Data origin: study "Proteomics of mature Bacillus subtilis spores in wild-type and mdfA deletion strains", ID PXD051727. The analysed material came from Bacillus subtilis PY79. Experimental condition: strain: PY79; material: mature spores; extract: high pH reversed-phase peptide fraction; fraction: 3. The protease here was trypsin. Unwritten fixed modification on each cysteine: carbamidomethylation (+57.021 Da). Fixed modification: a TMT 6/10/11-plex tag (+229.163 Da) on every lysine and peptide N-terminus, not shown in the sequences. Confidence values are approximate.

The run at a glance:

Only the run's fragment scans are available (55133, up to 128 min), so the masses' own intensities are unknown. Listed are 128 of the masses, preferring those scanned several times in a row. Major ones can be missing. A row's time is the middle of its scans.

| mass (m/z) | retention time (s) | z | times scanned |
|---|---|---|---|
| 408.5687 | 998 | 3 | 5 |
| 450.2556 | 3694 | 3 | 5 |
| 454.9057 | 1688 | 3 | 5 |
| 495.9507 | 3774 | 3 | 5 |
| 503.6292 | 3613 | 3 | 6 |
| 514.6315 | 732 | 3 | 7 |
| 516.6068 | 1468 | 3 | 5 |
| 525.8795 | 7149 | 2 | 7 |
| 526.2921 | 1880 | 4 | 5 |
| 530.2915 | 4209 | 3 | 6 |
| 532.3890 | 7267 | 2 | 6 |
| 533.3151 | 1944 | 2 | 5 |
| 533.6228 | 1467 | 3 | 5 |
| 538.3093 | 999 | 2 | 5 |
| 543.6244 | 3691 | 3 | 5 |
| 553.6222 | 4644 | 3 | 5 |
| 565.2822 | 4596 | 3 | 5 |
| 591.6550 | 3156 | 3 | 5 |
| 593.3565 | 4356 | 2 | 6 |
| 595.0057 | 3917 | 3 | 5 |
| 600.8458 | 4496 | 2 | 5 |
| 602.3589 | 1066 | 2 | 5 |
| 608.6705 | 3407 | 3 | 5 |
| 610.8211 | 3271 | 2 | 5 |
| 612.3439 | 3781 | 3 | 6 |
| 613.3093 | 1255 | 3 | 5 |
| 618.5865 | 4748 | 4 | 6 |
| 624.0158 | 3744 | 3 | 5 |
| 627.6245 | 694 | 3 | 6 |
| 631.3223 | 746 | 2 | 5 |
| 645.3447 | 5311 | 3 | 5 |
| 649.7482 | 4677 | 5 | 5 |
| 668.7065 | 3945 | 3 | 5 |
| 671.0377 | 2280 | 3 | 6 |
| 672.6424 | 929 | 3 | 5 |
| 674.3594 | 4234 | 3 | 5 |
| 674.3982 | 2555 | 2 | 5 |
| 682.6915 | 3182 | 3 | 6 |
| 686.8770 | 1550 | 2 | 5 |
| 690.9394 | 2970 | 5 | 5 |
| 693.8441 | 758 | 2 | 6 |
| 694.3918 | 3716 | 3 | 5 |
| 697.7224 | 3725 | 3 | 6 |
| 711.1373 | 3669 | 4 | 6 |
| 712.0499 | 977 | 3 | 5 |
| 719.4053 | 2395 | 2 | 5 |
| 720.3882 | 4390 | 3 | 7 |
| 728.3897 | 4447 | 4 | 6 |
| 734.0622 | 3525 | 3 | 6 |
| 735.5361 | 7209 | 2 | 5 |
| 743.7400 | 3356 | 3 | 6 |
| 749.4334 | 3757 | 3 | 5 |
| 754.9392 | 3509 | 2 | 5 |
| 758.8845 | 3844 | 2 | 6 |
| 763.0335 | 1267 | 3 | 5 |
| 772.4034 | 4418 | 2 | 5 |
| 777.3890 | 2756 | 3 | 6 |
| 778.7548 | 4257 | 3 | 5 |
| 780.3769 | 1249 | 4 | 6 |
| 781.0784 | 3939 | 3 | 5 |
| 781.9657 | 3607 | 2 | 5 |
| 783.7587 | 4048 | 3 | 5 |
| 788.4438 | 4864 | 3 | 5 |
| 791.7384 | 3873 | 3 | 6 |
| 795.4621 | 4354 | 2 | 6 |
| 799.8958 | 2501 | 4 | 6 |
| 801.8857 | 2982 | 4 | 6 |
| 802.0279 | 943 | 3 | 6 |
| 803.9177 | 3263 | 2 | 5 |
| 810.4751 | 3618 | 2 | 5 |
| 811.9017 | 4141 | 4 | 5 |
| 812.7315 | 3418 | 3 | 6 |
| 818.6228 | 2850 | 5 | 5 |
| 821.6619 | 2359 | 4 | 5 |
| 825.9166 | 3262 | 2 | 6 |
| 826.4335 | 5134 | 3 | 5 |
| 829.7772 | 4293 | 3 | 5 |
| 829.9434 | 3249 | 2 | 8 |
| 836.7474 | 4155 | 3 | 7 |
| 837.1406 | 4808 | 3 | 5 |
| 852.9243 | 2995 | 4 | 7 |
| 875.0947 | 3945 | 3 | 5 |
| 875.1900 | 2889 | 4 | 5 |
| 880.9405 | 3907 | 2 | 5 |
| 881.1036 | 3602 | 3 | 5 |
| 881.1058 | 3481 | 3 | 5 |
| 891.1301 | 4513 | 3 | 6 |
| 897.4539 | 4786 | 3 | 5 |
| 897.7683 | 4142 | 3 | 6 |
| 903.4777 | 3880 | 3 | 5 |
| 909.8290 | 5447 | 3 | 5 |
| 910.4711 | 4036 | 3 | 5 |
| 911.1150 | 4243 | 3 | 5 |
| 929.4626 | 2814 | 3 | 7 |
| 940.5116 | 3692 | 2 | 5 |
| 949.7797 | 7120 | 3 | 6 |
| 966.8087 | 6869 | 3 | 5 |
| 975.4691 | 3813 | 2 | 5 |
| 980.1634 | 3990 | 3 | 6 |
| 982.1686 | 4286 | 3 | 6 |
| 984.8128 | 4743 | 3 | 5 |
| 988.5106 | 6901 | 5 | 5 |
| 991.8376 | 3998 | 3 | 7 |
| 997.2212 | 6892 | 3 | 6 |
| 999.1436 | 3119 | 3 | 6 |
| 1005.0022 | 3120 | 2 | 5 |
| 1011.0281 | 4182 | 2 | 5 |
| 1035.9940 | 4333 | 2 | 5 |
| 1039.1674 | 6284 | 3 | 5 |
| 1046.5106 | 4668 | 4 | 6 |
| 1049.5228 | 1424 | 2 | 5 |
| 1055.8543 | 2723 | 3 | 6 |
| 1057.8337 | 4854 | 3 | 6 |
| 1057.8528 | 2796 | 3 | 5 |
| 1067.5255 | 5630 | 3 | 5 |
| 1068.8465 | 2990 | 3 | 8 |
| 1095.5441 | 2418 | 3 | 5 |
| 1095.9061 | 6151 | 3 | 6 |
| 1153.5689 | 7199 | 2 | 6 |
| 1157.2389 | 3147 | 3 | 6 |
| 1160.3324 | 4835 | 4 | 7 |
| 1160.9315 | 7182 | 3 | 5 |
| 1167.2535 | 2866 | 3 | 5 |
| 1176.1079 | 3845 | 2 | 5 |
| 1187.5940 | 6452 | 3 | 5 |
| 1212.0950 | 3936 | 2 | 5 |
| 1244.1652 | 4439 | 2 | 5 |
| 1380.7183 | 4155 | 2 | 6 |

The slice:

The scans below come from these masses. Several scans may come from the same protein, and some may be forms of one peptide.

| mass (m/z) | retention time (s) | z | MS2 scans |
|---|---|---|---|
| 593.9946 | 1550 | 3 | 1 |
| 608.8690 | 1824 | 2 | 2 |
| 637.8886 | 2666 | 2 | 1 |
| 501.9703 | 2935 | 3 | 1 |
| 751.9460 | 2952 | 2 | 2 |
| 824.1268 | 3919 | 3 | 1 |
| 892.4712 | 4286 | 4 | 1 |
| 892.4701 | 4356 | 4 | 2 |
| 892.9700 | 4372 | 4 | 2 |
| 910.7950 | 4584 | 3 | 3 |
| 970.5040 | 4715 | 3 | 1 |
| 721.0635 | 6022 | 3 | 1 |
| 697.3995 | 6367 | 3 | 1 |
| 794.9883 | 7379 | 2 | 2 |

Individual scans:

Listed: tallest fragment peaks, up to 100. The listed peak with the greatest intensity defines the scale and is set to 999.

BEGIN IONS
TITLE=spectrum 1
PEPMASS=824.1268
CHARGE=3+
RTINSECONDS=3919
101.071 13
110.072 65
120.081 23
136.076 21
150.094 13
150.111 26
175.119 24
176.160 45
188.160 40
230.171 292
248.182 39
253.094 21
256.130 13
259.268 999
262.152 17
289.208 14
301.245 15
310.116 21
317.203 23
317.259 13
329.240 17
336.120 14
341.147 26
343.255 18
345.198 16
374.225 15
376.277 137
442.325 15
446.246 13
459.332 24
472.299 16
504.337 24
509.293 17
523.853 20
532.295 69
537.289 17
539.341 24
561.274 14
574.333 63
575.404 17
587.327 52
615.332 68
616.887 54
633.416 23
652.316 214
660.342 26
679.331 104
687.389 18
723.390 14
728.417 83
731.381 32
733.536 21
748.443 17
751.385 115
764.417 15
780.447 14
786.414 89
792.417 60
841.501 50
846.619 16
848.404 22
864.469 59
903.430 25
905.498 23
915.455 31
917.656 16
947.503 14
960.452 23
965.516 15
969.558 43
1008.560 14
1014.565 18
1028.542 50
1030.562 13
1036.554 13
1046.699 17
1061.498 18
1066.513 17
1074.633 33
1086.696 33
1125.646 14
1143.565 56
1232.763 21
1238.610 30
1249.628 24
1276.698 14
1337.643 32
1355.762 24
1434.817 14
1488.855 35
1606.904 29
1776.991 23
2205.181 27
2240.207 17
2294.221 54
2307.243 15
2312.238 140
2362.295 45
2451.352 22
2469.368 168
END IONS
Ranked matches:
  SGYDVITASDGEEALKK (prob. 0.99)
Source protein: Alkaline phosphatase synthesis transcriptional regulatory protein PhoP (phoP, P13792)
Peak identities:
  136.08 immonium Y
  230.17 tag ion
  289.21 a1+
  317.20 b1+
  336.12 internal GYD
  374.23 b2+
  376.28 y1+
  459.33 y4++
  509.29 a3+
  523.85 y5++
  537.29 b3+
  616.89 y7++
  652.32 b4+
  723.39 a5+
  733.54 y2+
  751.39 b5+
  846.62 y3+
  864.47 b6+
  917.66 y4+
  947.50 b7-H2O+
  965.52 b7+
  1008.56 a8+
  1036.55 b8+
  1046.70 y5+
  1232.76 y7+
  1238.61 b10+
  1434.82 y9+
  1606.90 y11+

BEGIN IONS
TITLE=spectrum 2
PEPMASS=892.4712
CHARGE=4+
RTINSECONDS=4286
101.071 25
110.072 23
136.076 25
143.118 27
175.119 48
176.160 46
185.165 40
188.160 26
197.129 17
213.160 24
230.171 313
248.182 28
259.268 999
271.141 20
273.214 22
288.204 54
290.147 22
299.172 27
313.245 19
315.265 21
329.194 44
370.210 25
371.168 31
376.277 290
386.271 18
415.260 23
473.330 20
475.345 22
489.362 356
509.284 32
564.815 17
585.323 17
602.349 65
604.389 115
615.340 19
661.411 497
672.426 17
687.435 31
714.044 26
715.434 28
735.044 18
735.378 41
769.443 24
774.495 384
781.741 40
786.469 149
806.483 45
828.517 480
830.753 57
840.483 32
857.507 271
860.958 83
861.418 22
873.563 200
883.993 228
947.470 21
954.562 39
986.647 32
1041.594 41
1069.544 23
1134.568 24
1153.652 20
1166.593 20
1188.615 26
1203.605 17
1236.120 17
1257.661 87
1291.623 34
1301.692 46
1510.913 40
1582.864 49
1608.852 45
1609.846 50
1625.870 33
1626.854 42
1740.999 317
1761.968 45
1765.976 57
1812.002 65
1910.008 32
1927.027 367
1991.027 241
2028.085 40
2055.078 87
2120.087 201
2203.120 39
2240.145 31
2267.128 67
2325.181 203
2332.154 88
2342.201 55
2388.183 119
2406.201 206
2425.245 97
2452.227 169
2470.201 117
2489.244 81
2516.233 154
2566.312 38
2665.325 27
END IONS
Ranked matches:
  RSEIAAPSSEM[Oxidation]KNDEM[Oxidation]EGQIVIGDLK (prob. 0.99)
Source protein: Alkaline phosphatase synthesis transcriptional regulatory protein PhoP (phoP, P13792)
Peak identities:
  101.07 immonium Q
  230.17 tag ion
  299.17 internal GQI
  376.28 y1+
  386.27 b1+
  489.36 y2+
  564.82 b9++
  585.32 b3-NH3+
  602.35 b3+
  604.39 y3+
  661.41 y4+
  687.44 a4+
  715.43 b4+
  769.44 b5-NH3+
  774.50 y5+
  786.47 b5+
  840.48 b6-NH3+
  857.51 b6+
  873.56 y6+
  954.56 b7+
  986.65 y7+
  1041.59 b8+
  1257.66 b10+
  1761.97 b12+
  1812.00 b13-CH4SO+
  1927.03 b14-CH4SO+
  1991.03 b14+
  2120.09 b15+
  2203.12 b16-CH4SO+
  2267.13 b16+
  2332.15 b17-CH4SO+

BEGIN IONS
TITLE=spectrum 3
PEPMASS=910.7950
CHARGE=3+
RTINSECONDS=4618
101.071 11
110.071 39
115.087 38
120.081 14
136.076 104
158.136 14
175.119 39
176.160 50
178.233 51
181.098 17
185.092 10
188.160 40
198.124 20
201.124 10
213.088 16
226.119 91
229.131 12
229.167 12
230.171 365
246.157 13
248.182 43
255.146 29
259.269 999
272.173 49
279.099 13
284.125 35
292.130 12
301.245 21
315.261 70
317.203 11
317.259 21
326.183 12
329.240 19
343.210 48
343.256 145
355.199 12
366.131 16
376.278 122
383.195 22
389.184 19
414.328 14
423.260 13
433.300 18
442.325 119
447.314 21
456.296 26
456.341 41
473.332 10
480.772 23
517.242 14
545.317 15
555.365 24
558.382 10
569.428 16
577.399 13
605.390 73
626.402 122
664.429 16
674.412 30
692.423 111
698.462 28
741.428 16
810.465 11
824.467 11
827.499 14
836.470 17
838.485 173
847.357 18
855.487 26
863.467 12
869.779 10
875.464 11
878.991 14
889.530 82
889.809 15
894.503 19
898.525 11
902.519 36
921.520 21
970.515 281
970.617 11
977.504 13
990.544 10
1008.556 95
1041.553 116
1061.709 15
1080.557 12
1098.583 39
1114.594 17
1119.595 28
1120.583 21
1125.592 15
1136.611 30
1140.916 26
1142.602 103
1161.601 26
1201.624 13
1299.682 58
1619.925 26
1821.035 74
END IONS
Ranked matches:
  LVYSYDATPQYQSM[Oxidation]PDAVIAPR (prob. 0.99)
Source protein: Glycolate oxidase subunit GlcD (glcD, P94535)
Peak identities:
  101.07 immonium Q
  136.08 immonium Y
  175.12 y1+
  230.17 tag ion
  255.15 y2-NH3+
  272.17 y2+
  284.13 internal PDA
  315.26 a1+
  326.18 y3-NH3+
  343.21 y3+
  343.26 b1+
  366.13 internal SYD
  383.20 internal PDAV
  389.18 internal PQY
  414.33 a2+
  442.33 b2+
  456.30 y4+
  517.24 internal PQYQ
  555.37 y5+
  577.40 a3+
  605.39 b3+
  626.40 y6+
  664.43 a4+
  674.41 b4-H2O+
  692.42 b4+
  741.43 y7+
  838.49 y8+
  855.49 b5+
  921.52 y9-CH4SO+
  970.52 b6+
  1008.56 y10-CH4SO+
  1041.55 b7+
  1136.61 y11-CH4SO+
  1142.60 b8+
  1299.68 y12-CH4SO+

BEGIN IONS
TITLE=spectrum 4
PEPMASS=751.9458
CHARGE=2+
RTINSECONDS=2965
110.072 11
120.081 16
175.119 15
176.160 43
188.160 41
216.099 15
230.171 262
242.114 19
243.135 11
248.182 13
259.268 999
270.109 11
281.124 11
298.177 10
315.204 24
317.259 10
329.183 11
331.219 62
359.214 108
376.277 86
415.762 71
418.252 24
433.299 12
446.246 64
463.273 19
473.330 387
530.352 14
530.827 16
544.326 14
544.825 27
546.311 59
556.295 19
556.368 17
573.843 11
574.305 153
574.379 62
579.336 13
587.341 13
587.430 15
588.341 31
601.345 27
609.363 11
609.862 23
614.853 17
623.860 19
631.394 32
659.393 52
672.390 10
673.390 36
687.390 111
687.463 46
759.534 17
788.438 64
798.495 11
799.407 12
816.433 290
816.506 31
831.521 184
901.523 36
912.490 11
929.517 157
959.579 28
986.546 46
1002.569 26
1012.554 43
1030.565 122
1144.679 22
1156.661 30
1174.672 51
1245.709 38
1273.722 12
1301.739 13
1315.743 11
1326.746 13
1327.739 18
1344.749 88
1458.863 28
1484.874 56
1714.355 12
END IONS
Ranked matches:
  ESQLELTPK (prob. 0.99)
Source protein: Alkaline phosphatase synthesis transcriptional regulatory protein PhoP (phoP, P13792)
Peak identities:
  216.10 internal SQ
  230.17 tag ion
  243.14 internal LE
  329.18 internal SQL
  331.22 a1+
  359.21 b1+
  376.28 y1+
  418.25 a2+
  446.25 b2+
  473.33 y2+
  546.31 a3+
  556.30 b3-H2O+
  556.37 y3-H2O+
  574.31 b3+
  574.38 y3+
  659.39 a4+
  687.39 b4+
  687.46 y4+
  788.44 a5+
  798.50 y5-H2O+
  799.41 b5-NH3+
  816.43 b5+
  816.51 y5+
  901.52 a6+
  912.49 b6-NH3+
  929.52 b6+
  1002.57 a7+
  1012.55 b7-H2O+
  1030.57 b7+
  1144.68 y8+

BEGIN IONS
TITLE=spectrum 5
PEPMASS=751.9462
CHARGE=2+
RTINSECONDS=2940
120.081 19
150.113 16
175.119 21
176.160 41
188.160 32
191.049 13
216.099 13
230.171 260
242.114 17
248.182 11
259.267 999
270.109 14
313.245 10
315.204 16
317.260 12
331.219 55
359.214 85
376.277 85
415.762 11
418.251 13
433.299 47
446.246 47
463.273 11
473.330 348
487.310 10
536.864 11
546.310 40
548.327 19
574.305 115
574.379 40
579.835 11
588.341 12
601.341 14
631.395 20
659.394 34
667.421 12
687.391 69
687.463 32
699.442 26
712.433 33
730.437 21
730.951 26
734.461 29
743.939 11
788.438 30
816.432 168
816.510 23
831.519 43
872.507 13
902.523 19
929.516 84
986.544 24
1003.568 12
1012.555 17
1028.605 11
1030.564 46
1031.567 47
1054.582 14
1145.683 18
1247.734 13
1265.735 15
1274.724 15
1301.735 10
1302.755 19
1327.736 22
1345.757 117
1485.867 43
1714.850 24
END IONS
Same precursor as scan 4 and at about the same time. Shared peaks include scan 4's b5+, b6+, b7+, y1+, y2+, y3+, y4+ and y5+.
Ranked matches:
  ESQLELTPK (prob. 0.99)
Source protein: Alkaline phosphatase synthesis transcriptional regulatory protein PhoP (phoP, P13792)
Peak identities:
  230.17 tag ion
  331.22 a1+
  359.21 b1+
  376.28 y1+
  418.25 a2+
  446.25 b2+
  473.33 y2+
  546.31 a3+
  574.31 b3+
  574.38 y3+
  659.39 a4+
  687.39 b4+
  687.46 y4+
  788.44 a5+
  816.43 b5+
  816.51 y5+
  929.52 b6+
  1012.56 b7-H2O+
  1030.56 b7+
  1031.57 b7+ iso1

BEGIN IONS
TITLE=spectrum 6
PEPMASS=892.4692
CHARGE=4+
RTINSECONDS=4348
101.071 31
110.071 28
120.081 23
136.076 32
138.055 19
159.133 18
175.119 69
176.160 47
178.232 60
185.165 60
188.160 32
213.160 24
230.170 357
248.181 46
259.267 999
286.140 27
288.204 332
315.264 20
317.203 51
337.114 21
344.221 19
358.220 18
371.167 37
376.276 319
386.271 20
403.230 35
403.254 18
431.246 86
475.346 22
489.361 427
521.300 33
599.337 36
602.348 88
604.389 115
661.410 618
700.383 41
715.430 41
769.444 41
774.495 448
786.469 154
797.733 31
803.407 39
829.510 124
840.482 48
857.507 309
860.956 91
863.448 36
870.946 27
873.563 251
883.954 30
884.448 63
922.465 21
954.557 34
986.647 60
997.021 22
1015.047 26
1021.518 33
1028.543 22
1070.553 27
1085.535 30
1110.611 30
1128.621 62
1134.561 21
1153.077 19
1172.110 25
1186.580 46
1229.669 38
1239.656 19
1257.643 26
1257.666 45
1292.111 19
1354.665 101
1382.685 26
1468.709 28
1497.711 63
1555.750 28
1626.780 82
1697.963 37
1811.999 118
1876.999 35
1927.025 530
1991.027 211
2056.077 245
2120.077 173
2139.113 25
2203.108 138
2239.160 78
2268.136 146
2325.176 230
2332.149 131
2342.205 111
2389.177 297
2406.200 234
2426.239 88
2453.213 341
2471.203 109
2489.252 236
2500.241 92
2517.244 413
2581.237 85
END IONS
Same precursor as scan 2. Recurring here: scan 2's b15+, y1+, y2+, y3+, y4+, y5+, y6+ and y7+.
Ranked matches:
  RSEIAAPSSEM[Oxidation]KNDEM[Oxidation]EGQIVIGDLK (prob. 0.99)
Source protein: Alkaline phosphatase synthesis transcriptional regulatory protein PhoP (phoP, P13792)
Peak identities:
  101.07 immonium Q
  230.17 tag ion
  286.14 internal IGD
  358.22 b4++
  376.28 y1+
  386.27 b1+
  489.36 y2+
  521.30 b8++
  602.35 b3+
  604.39 y3+
  661.41 y4+
  715.43 b4+
  769.44 b5-NH3+
  774.50 y5+
  786.47 b5+
  829.51 a6+
  840.48 b6-NH3+
  857.51 b6+
  873.56 y6+
  954.56 b7+
  986.65 y7+
  1110.61 b9-H2O+
  1128.62 b9+
  1229.67 a10+
  1239.66 b10-H2O+
  1257.67 b10+
  1382.69 y21-NH3++
  1697.96 b12-CH4SO+
  1812.00 b13-CH4SO+
  1927.03 b14-CH4SO+
  1991.03 b14+
  2056.08 b15-CH4SO+
  2120.08 b15+
  2203.11 b16-CH4SO+
  2332.15 b17-CH4SO+
  2389.18 b18-CH4SO+
  2517.24 b19-CH4SO+
  2581.24 b19+

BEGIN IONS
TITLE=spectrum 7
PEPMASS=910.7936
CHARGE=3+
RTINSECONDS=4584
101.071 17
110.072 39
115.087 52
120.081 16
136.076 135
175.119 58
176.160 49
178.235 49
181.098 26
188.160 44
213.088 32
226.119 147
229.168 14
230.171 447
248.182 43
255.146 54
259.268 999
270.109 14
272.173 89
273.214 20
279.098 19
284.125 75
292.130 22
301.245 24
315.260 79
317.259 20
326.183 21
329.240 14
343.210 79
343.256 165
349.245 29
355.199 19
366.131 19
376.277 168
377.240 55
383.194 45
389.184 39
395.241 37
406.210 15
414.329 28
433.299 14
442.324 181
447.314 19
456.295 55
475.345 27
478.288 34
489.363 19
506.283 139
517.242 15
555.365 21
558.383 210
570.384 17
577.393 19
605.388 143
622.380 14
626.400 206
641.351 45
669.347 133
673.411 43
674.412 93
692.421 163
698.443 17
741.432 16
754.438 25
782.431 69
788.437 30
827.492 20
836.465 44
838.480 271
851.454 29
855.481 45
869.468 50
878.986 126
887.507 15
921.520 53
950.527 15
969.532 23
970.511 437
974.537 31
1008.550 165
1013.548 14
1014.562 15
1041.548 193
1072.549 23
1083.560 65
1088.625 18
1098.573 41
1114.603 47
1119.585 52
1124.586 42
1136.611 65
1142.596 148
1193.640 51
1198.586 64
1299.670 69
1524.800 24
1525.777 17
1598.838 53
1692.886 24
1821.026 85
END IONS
The same precursor as scan 3. Recurring here: that scan's y1+, y2+, y3+, y4+, y5+, y6+, y7+ and y8+.
Ranked matches:
  LVYSYDATPQYQSM[Oxidation]PDAVIAPR (prob. 0.99)
Source protein: Glycolate oxidase subunit GlcD (glcD, P94535)
Peak identities:
  101.07 immonium Q
  136.08 immonium Y
  175.12 y1+
  230.17 tag ion
  255.15 y2-NH3+
  272.17 y2+
  284.13 internal PDA
  315.26 a1+
  326.18 y3-NH3+
  343.21 y3+
  343.26 b1+
  366.13 internal SYD
  383.19 internal PDAV
  389.18 internal PQY
  414.33 a2+
  442.32 b2+
  456.30 y4+
  517.24 internal PQYQ
  555.37 y5+
  577.39 a3+
  605.39 b3+
  626.40 y6+
  674.41 b4-H2O+
  692.42 b4+
  741.43 y7+
  827.49 a5+
  838.48 y8+
  855.48 b5+
  921.52 y9-CH4SO+
  970.51 b6+
  1008.55 y10-CH4SO+
  1013.55 a7+
  1041.55 b7+
  1072.55 y10+
  1114.60 a8+
  1124.59 b8-H2O+
  1136.61 y11-CH4SO+
  1142.60 b8+
  1299.67 y12-CH4SO+

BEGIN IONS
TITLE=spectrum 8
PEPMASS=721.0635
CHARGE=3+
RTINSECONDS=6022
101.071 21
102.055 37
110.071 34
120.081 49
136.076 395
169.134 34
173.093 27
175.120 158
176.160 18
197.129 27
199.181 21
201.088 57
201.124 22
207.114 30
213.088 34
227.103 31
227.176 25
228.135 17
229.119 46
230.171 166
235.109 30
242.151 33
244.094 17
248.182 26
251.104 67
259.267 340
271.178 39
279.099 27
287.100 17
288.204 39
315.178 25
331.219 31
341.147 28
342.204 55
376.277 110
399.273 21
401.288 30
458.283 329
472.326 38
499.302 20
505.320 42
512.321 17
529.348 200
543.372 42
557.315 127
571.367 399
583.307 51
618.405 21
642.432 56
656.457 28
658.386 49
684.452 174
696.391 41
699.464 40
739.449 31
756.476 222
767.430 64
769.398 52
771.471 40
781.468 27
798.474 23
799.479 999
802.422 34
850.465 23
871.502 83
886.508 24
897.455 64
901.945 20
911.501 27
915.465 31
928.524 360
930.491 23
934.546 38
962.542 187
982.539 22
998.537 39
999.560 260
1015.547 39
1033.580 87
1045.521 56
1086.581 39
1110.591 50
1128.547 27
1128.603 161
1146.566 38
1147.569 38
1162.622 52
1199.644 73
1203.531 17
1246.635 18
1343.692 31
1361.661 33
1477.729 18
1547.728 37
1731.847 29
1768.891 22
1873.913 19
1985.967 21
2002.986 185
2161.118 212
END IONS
Ranked matches: none found

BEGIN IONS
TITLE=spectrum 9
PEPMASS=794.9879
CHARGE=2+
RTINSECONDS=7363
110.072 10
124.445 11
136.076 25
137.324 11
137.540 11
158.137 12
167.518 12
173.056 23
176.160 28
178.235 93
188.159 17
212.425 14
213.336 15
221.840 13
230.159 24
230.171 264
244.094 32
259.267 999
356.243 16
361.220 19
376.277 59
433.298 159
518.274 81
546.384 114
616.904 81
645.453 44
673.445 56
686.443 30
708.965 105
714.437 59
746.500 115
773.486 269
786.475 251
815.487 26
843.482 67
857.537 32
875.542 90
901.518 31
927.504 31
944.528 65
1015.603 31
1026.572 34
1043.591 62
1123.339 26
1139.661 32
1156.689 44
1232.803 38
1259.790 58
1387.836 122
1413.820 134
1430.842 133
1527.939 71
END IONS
Ranked matches: no reliable match

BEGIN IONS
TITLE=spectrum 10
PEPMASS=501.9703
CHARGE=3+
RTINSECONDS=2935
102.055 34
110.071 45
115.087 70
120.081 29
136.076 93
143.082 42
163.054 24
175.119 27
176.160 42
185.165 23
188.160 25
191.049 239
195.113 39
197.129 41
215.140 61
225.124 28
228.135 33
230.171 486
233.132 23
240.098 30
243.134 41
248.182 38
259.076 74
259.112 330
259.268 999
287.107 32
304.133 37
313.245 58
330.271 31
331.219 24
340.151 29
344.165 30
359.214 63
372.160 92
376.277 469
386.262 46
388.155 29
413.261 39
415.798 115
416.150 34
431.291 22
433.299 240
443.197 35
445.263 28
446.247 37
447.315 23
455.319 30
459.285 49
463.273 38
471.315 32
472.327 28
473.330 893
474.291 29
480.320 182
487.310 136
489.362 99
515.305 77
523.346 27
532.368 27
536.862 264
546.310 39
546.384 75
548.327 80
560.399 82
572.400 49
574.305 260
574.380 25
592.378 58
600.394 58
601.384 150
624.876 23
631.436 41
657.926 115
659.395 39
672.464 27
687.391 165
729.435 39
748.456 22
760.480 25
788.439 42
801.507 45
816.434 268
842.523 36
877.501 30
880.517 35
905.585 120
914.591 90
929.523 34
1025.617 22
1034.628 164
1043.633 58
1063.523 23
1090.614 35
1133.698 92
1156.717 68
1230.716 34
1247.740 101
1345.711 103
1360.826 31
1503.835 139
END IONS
Ranked matches:
  ESQLELTPK with an M+1 precursor (prob. 0.99)
Source protein: Alkaline phosphatase synthesis transcriptional regulatory protein PhoP (phoP, P13792)
Peak identities:
  102.06 immonium E
  230.17 tag ion
  331.22 a1+
  359.21 b1+
  376.28 y1+
  446.25 b2+
  455.32 y2-H2O+
  473.33 y2+
  546.31 a3+
  574.31 b3+
  574.38 y3+
  659.40 a4+
  687.39 b4+
  788.44 a5+
  816.43 b5+
  929.52 b6+

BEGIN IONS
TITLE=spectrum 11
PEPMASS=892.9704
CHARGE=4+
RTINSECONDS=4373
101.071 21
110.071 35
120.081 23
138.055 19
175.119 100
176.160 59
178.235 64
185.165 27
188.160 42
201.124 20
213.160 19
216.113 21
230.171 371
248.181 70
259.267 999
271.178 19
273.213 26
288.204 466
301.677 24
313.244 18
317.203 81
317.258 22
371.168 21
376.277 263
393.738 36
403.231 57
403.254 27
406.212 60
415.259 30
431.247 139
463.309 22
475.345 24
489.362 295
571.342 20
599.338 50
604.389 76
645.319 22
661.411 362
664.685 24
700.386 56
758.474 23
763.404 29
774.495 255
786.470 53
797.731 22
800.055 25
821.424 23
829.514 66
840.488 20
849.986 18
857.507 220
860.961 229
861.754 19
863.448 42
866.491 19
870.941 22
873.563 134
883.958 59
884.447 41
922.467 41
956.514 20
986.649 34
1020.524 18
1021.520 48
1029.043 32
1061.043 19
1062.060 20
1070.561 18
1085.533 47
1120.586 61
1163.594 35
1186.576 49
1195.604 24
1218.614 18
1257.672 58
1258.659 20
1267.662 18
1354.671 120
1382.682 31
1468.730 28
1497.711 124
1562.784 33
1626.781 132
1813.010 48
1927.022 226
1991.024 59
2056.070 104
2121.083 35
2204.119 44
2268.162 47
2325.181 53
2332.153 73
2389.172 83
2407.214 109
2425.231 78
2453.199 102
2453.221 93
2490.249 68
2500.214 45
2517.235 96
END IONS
Ranked matches:
  RSEM[Oxidation]AAPSSEMKNDEMEGQIVIGDLK (prob. 0.40)
  RSEMAAPSSEM[Oxidation]KNDEMEGQIVIGDLK (prob. 0.25)
  RSEMAAPSSEMKNDEM[Oxidation]EGQIVIGDLK (prob. 0.20)
These differ only in where the modification sits.
Source protein: a variant or close relative of Alkaline phosphatase synthesis transcriptional regulatory protein PhoP (phoP, P13792)
Peak identities under the best match:
  101.07 immonium Q
  230.17 tag ion
  301.68 b3++
  376.28 y1+
  489.36 y2+
  604.39 y3+
  661.41 y4+
  774.50 y5+
  873.56 y6+
  986.65 y7+

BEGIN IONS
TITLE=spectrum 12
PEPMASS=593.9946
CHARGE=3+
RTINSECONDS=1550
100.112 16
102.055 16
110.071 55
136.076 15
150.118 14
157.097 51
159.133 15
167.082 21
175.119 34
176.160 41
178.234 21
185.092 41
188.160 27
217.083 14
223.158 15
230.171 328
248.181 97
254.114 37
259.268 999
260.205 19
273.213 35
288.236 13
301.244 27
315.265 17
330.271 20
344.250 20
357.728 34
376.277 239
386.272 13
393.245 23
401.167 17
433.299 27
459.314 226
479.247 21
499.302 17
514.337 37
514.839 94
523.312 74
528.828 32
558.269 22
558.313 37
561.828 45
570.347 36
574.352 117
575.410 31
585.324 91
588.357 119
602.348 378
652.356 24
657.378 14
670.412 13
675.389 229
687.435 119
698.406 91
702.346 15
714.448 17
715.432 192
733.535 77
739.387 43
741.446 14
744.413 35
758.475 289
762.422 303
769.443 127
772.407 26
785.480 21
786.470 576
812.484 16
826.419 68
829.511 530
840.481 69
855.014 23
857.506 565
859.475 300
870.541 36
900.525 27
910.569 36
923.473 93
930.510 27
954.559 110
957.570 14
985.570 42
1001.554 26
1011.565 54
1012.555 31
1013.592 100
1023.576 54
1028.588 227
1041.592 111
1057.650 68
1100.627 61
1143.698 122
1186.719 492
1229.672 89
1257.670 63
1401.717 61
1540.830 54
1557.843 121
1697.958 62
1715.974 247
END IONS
Relative to scan 6, this peptide measures about 1786.89 Da lighter. Recurring here: that scan's b1+, b3+, b4+, b5+, b6+, b7+, b10+ and y1+.
Ranked matches:
  RSEIAAPSSEM[Oxidation]K (prob. 0.99)
Source protein: Alkaline phosphatase synthesis transcriptional regulatory protein PhoP (phoP, P13792)
Peak identities:
  102.06 immonium E
  230.17 tag ion
  376.28 y1+
  386.27 b1+
  401.17 internal PSSE
  459.31 y2-CH4SO+
  523.31 y2+
  574.35 a3+
  585.32 b3-NH3+
  588.36 y3-CH4SO+
  602.35 b3+
  652.36 y3+
  675.39 y4-CH4SO+
  687.44 a4+
  698.41 b4-NH3+
  715.43 b4+
  739.39 y4+
  758.48 a5+
  762.42 y5-CH4SO+
  769.44 b5-NH3+
  786.47 b5+
  826.42 y5+
  829.51 a6+
  840.48 b6-NH3+
  857.51 b6+
  859.48 y6-CH4SO+
  923.47 y6+
  930.51 y7-CH4SO+
  954.56 b7+
  1001.55 y8-CH4SO+
  1013.59 a8+
  1023.58 b8-H2O+
  1041.59 b8+
  1229.67 a10+
  1257.67 b10+

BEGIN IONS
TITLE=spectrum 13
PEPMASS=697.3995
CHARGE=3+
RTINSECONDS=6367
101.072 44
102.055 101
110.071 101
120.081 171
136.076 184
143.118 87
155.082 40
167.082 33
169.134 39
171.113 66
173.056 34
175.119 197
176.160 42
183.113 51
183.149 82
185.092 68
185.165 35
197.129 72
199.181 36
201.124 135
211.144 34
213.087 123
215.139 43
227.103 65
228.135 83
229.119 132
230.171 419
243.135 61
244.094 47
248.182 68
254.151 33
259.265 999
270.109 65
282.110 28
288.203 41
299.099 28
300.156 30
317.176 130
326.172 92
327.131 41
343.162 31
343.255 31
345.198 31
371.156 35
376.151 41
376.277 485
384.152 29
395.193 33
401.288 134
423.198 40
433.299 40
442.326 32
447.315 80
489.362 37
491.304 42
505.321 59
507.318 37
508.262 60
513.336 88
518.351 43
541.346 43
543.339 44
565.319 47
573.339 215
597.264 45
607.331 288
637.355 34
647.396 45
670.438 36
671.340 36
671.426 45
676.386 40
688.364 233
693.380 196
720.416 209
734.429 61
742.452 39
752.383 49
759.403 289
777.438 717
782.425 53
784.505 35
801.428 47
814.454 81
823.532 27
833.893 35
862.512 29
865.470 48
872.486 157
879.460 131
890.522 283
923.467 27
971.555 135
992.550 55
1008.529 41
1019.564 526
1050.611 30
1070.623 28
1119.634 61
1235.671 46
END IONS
Ranked matches:
  DYVIGLEVVLAN[Deamidated]GDIIR with an M+1 precursor (prob. 0.90)
Source protein: Glycolate oxidase subunit GlcD (glcD, P94535)
Peak identities:
  102.06 immonium E
  136.08 immonium Y
  175.12 y1+
  230.17 tag ion
  244.09 internal AN[Deamidated]G
  288.20 y2+
  300.16 internal GLE
  345.20 b1+
  401.29 y3+
  508.26 b2+
  573.34 y5+
  607.33 b3+
  671.34 y6-NH3+
  676.39 y13-H2O++
  688.36 y6+
  720.42 b4+
  759.40 y7+
  777.44 b5+
  872.49 y8+
  890.52 b6+
  971.56 y9+
  1019.56 b7+
  1070.62 y10+

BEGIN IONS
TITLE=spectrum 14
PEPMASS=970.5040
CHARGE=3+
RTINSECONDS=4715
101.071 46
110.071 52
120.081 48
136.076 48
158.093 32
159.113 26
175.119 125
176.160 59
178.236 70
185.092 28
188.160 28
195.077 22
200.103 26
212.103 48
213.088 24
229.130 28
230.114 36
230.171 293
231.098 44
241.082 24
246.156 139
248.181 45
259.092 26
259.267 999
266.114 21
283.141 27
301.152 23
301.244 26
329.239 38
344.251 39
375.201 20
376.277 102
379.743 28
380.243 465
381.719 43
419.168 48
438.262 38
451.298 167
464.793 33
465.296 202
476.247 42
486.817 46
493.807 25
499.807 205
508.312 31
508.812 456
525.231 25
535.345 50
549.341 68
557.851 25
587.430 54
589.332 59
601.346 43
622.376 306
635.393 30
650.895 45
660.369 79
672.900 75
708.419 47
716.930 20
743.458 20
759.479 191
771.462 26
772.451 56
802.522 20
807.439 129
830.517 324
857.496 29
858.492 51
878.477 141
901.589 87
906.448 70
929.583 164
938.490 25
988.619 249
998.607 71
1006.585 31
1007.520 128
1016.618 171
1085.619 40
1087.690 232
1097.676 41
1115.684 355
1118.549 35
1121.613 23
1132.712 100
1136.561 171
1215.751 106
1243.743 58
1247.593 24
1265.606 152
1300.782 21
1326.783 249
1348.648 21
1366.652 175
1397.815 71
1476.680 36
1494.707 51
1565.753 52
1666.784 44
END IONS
Ranked matches:
  KGDAVSVQTAQTEEEAFALTEAR (prob. 0.90)
Source protein: Glycolate oxidase subunit GlcD (glcD, P94535)
Peak identities:
  101.07 immonium Q
  120.08 immonium F
  158.09 y1-NH3+
  175.12 y1+
  200.10 internal AQ
  213.09 internal TE-H2O
  229.13 y2-NH3+
  230.11 y4-NH3++
  230.17 tag ion
  231.10 internal TE
  241.08 internal EE-H2O
  246.16 y2+
  259.09 internal EE
  283.14 internal QTA-H2O
  301.15 internal QTA
  375.20 y3+
  380.24 b3++
  465.30 b5++
  476.25 y4+
  499.81 b6-H2O++
  508.81 b6++
  549.34 b7-H2O++
  587.43 b1+
  589.33 y5+
  622.38 b8++
  660.37 y6+
  672.90 b9++
  708.42 b10++
  759.48 b3+
  772.45 b11++
  802.52 a4+
  807.44 y7+
  830.52 b4+
  878.48 y8+
  901.59 a5+
  929.58 b5+
  988.62 a6+
  998.61 b6-H2O+
  1007.52 y9+
  1016.62 b6+
  1087.69 a7+
  1097.68 b7-H2O+
  1115.68 b7+
  1118.55 y10-H2O+
  1136.56 y10+
  1215.75 a8+
  1243.74 b8+
  1247.59 y11-H2O+
  1265.61 y11+
  1326.78 b9-H2O+
  1348.65 y12-H2O+
  1366.65 y12+
  1397.82 b10-H2O+
  1494.71 y13+
  1565.75 y14+
  1666.78 y15+

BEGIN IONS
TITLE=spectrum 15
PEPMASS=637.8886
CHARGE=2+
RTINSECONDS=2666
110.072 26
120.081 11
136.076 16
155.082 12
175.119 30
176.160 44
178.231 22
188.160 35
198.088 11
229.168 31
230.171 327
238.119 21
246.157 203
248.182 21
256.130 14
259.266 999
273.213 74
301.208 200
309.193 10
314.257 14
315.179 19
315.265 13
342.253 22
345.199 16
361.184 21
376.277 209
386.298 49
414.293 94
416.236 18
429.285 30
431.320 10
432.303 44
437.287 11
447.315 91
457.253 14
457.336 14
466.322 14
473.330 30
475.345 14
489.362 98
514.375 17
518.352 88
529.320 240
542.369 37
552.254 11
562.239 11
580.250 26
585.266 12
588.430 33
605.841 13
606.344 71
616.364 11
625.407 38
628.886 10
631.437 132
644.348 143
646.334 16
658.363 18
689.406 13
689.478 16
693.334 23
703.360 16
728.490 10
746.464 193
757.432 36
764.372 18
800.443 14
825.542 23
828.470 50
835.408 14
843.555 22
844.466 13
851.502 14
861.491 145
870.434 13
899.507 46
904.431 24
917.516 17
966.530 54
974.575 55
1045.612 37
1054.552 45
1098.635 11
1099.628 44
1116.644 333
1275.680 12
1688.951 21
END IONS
Ranked matches:
  AIN[Deamidated]DIAAK (prob. 0.99)
Source protein: Glycolate oxidase subunit GlcD (glcD, P94535)
Peak identities:
  230.17 tag ion
  273.21 a1+
  301.21 b1+
  376.28 y1+
  386.30 a2+
  414.29 b2+
  447.32 y2+
  518.35 y3+
  529.32 b3+
  628.89 precursor-H2O++
  631.44 y4+
  644.35 b4+
  746.46 y5+
  757.43 b5+
  828.47 b6+
  844.47 y6-NH3+
  861.49 y6+
  899.51 b7+
  974.58 y7+

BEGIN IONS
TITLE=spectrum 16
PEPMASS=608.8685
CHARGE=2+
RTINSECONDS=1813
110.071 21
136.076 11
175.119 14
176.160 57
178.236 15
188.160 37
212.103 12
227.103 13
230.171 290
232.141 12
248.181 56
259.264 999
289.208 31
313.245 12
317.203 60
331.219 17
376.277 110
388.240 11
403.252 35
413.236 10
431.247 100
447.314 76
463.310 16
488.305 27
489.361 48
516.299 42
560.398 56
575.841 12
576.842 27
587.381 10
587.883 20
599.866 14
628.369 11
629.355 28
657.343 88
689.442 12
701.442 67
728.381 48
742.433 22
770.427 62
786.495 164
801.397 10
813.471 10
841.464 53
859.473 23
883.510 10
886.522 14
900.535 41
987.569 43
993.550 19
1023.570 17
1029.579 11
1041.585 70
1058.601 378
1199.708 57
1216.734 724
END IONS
Ranked matches:
  TGQPDLK (prob. 0.90)
Source protein: Heme chaperone HemW (hemW, P54304)
Peak identities:
  230.17 tag ion
  331.22 b1+
  376.28 y1+
  388.24 b2+
  488.31 a3+
  489.36 y2+
  516.30 b3+
  599.87 precursor-H2O++
  701.44 y4+
  728.38 b5+
  813.47 a6+
  841.46 b6+
  886.52 y6+
  1216.73 precursor+

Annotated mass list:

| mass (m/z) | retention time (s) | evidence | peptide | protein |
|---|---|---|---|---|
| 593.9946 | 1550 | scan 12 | RSEIAAPSSEM[Oxidation]K | phoP |
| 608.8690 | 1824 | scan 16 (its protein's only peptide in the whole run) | TGQPDLK | hemW (rests on one peptide) |
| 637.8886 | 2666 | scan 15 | AIN[Deamidated]DIAAK | glcD |
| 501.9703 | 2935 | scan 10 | ESQLELTPK with an M+1 precursor | phoP |
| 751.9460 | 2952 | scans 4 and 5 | ESQLELTPK | phoP |
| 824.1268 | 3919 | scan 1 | SGYDVITASDGEEALKK | phoP |
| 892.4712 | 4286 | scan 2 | RSEIAAPSSEM[Oxidation]KNDEM[Oxidation]EGQIVIGDLK | phoP |
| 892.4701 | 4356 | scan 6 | RSEIAAPSSEM[Oxidation]KNDEM[Oxidation]EGQIVIGDLK | phoP |
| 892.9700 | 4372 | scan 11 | RSEM[Oxidation]AAPSSEMKNDEMEGQIVIGDLK (site uncertain) | a variant or close relative of phoP |
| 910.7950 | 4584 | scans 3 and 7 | LVYSYDATPQYQSM[Oxidation]PDAVIAPR | glcD |
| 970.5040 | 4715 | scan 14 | KGDAVSVQTAQTEEEAFALTEAR | glcD |
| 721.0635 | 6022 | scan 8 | unknown | - |
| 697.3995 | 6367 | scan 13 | DYVIGLEVVLAN[Deamidated]GDIIR with an M+1 precursor | glcD |
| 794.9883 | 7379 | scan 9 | unknown | - |

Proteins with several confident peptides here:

- Scans 1, 2, 4, 5, 6, 10, 11 and 12: 5 peptides of Alkaline phosphatase synthesis transcriptional regulatory protein PhoP (phoP, P13792) or of its close relatives.
- Scans 3, 7, 13, 14 and 15: 4 peptides of Glycolate oxidase subunit GlcD (glcD, P94535). These scans cover residues 27-48, 162-178, 301-323 and 355-362 of its 470 residues.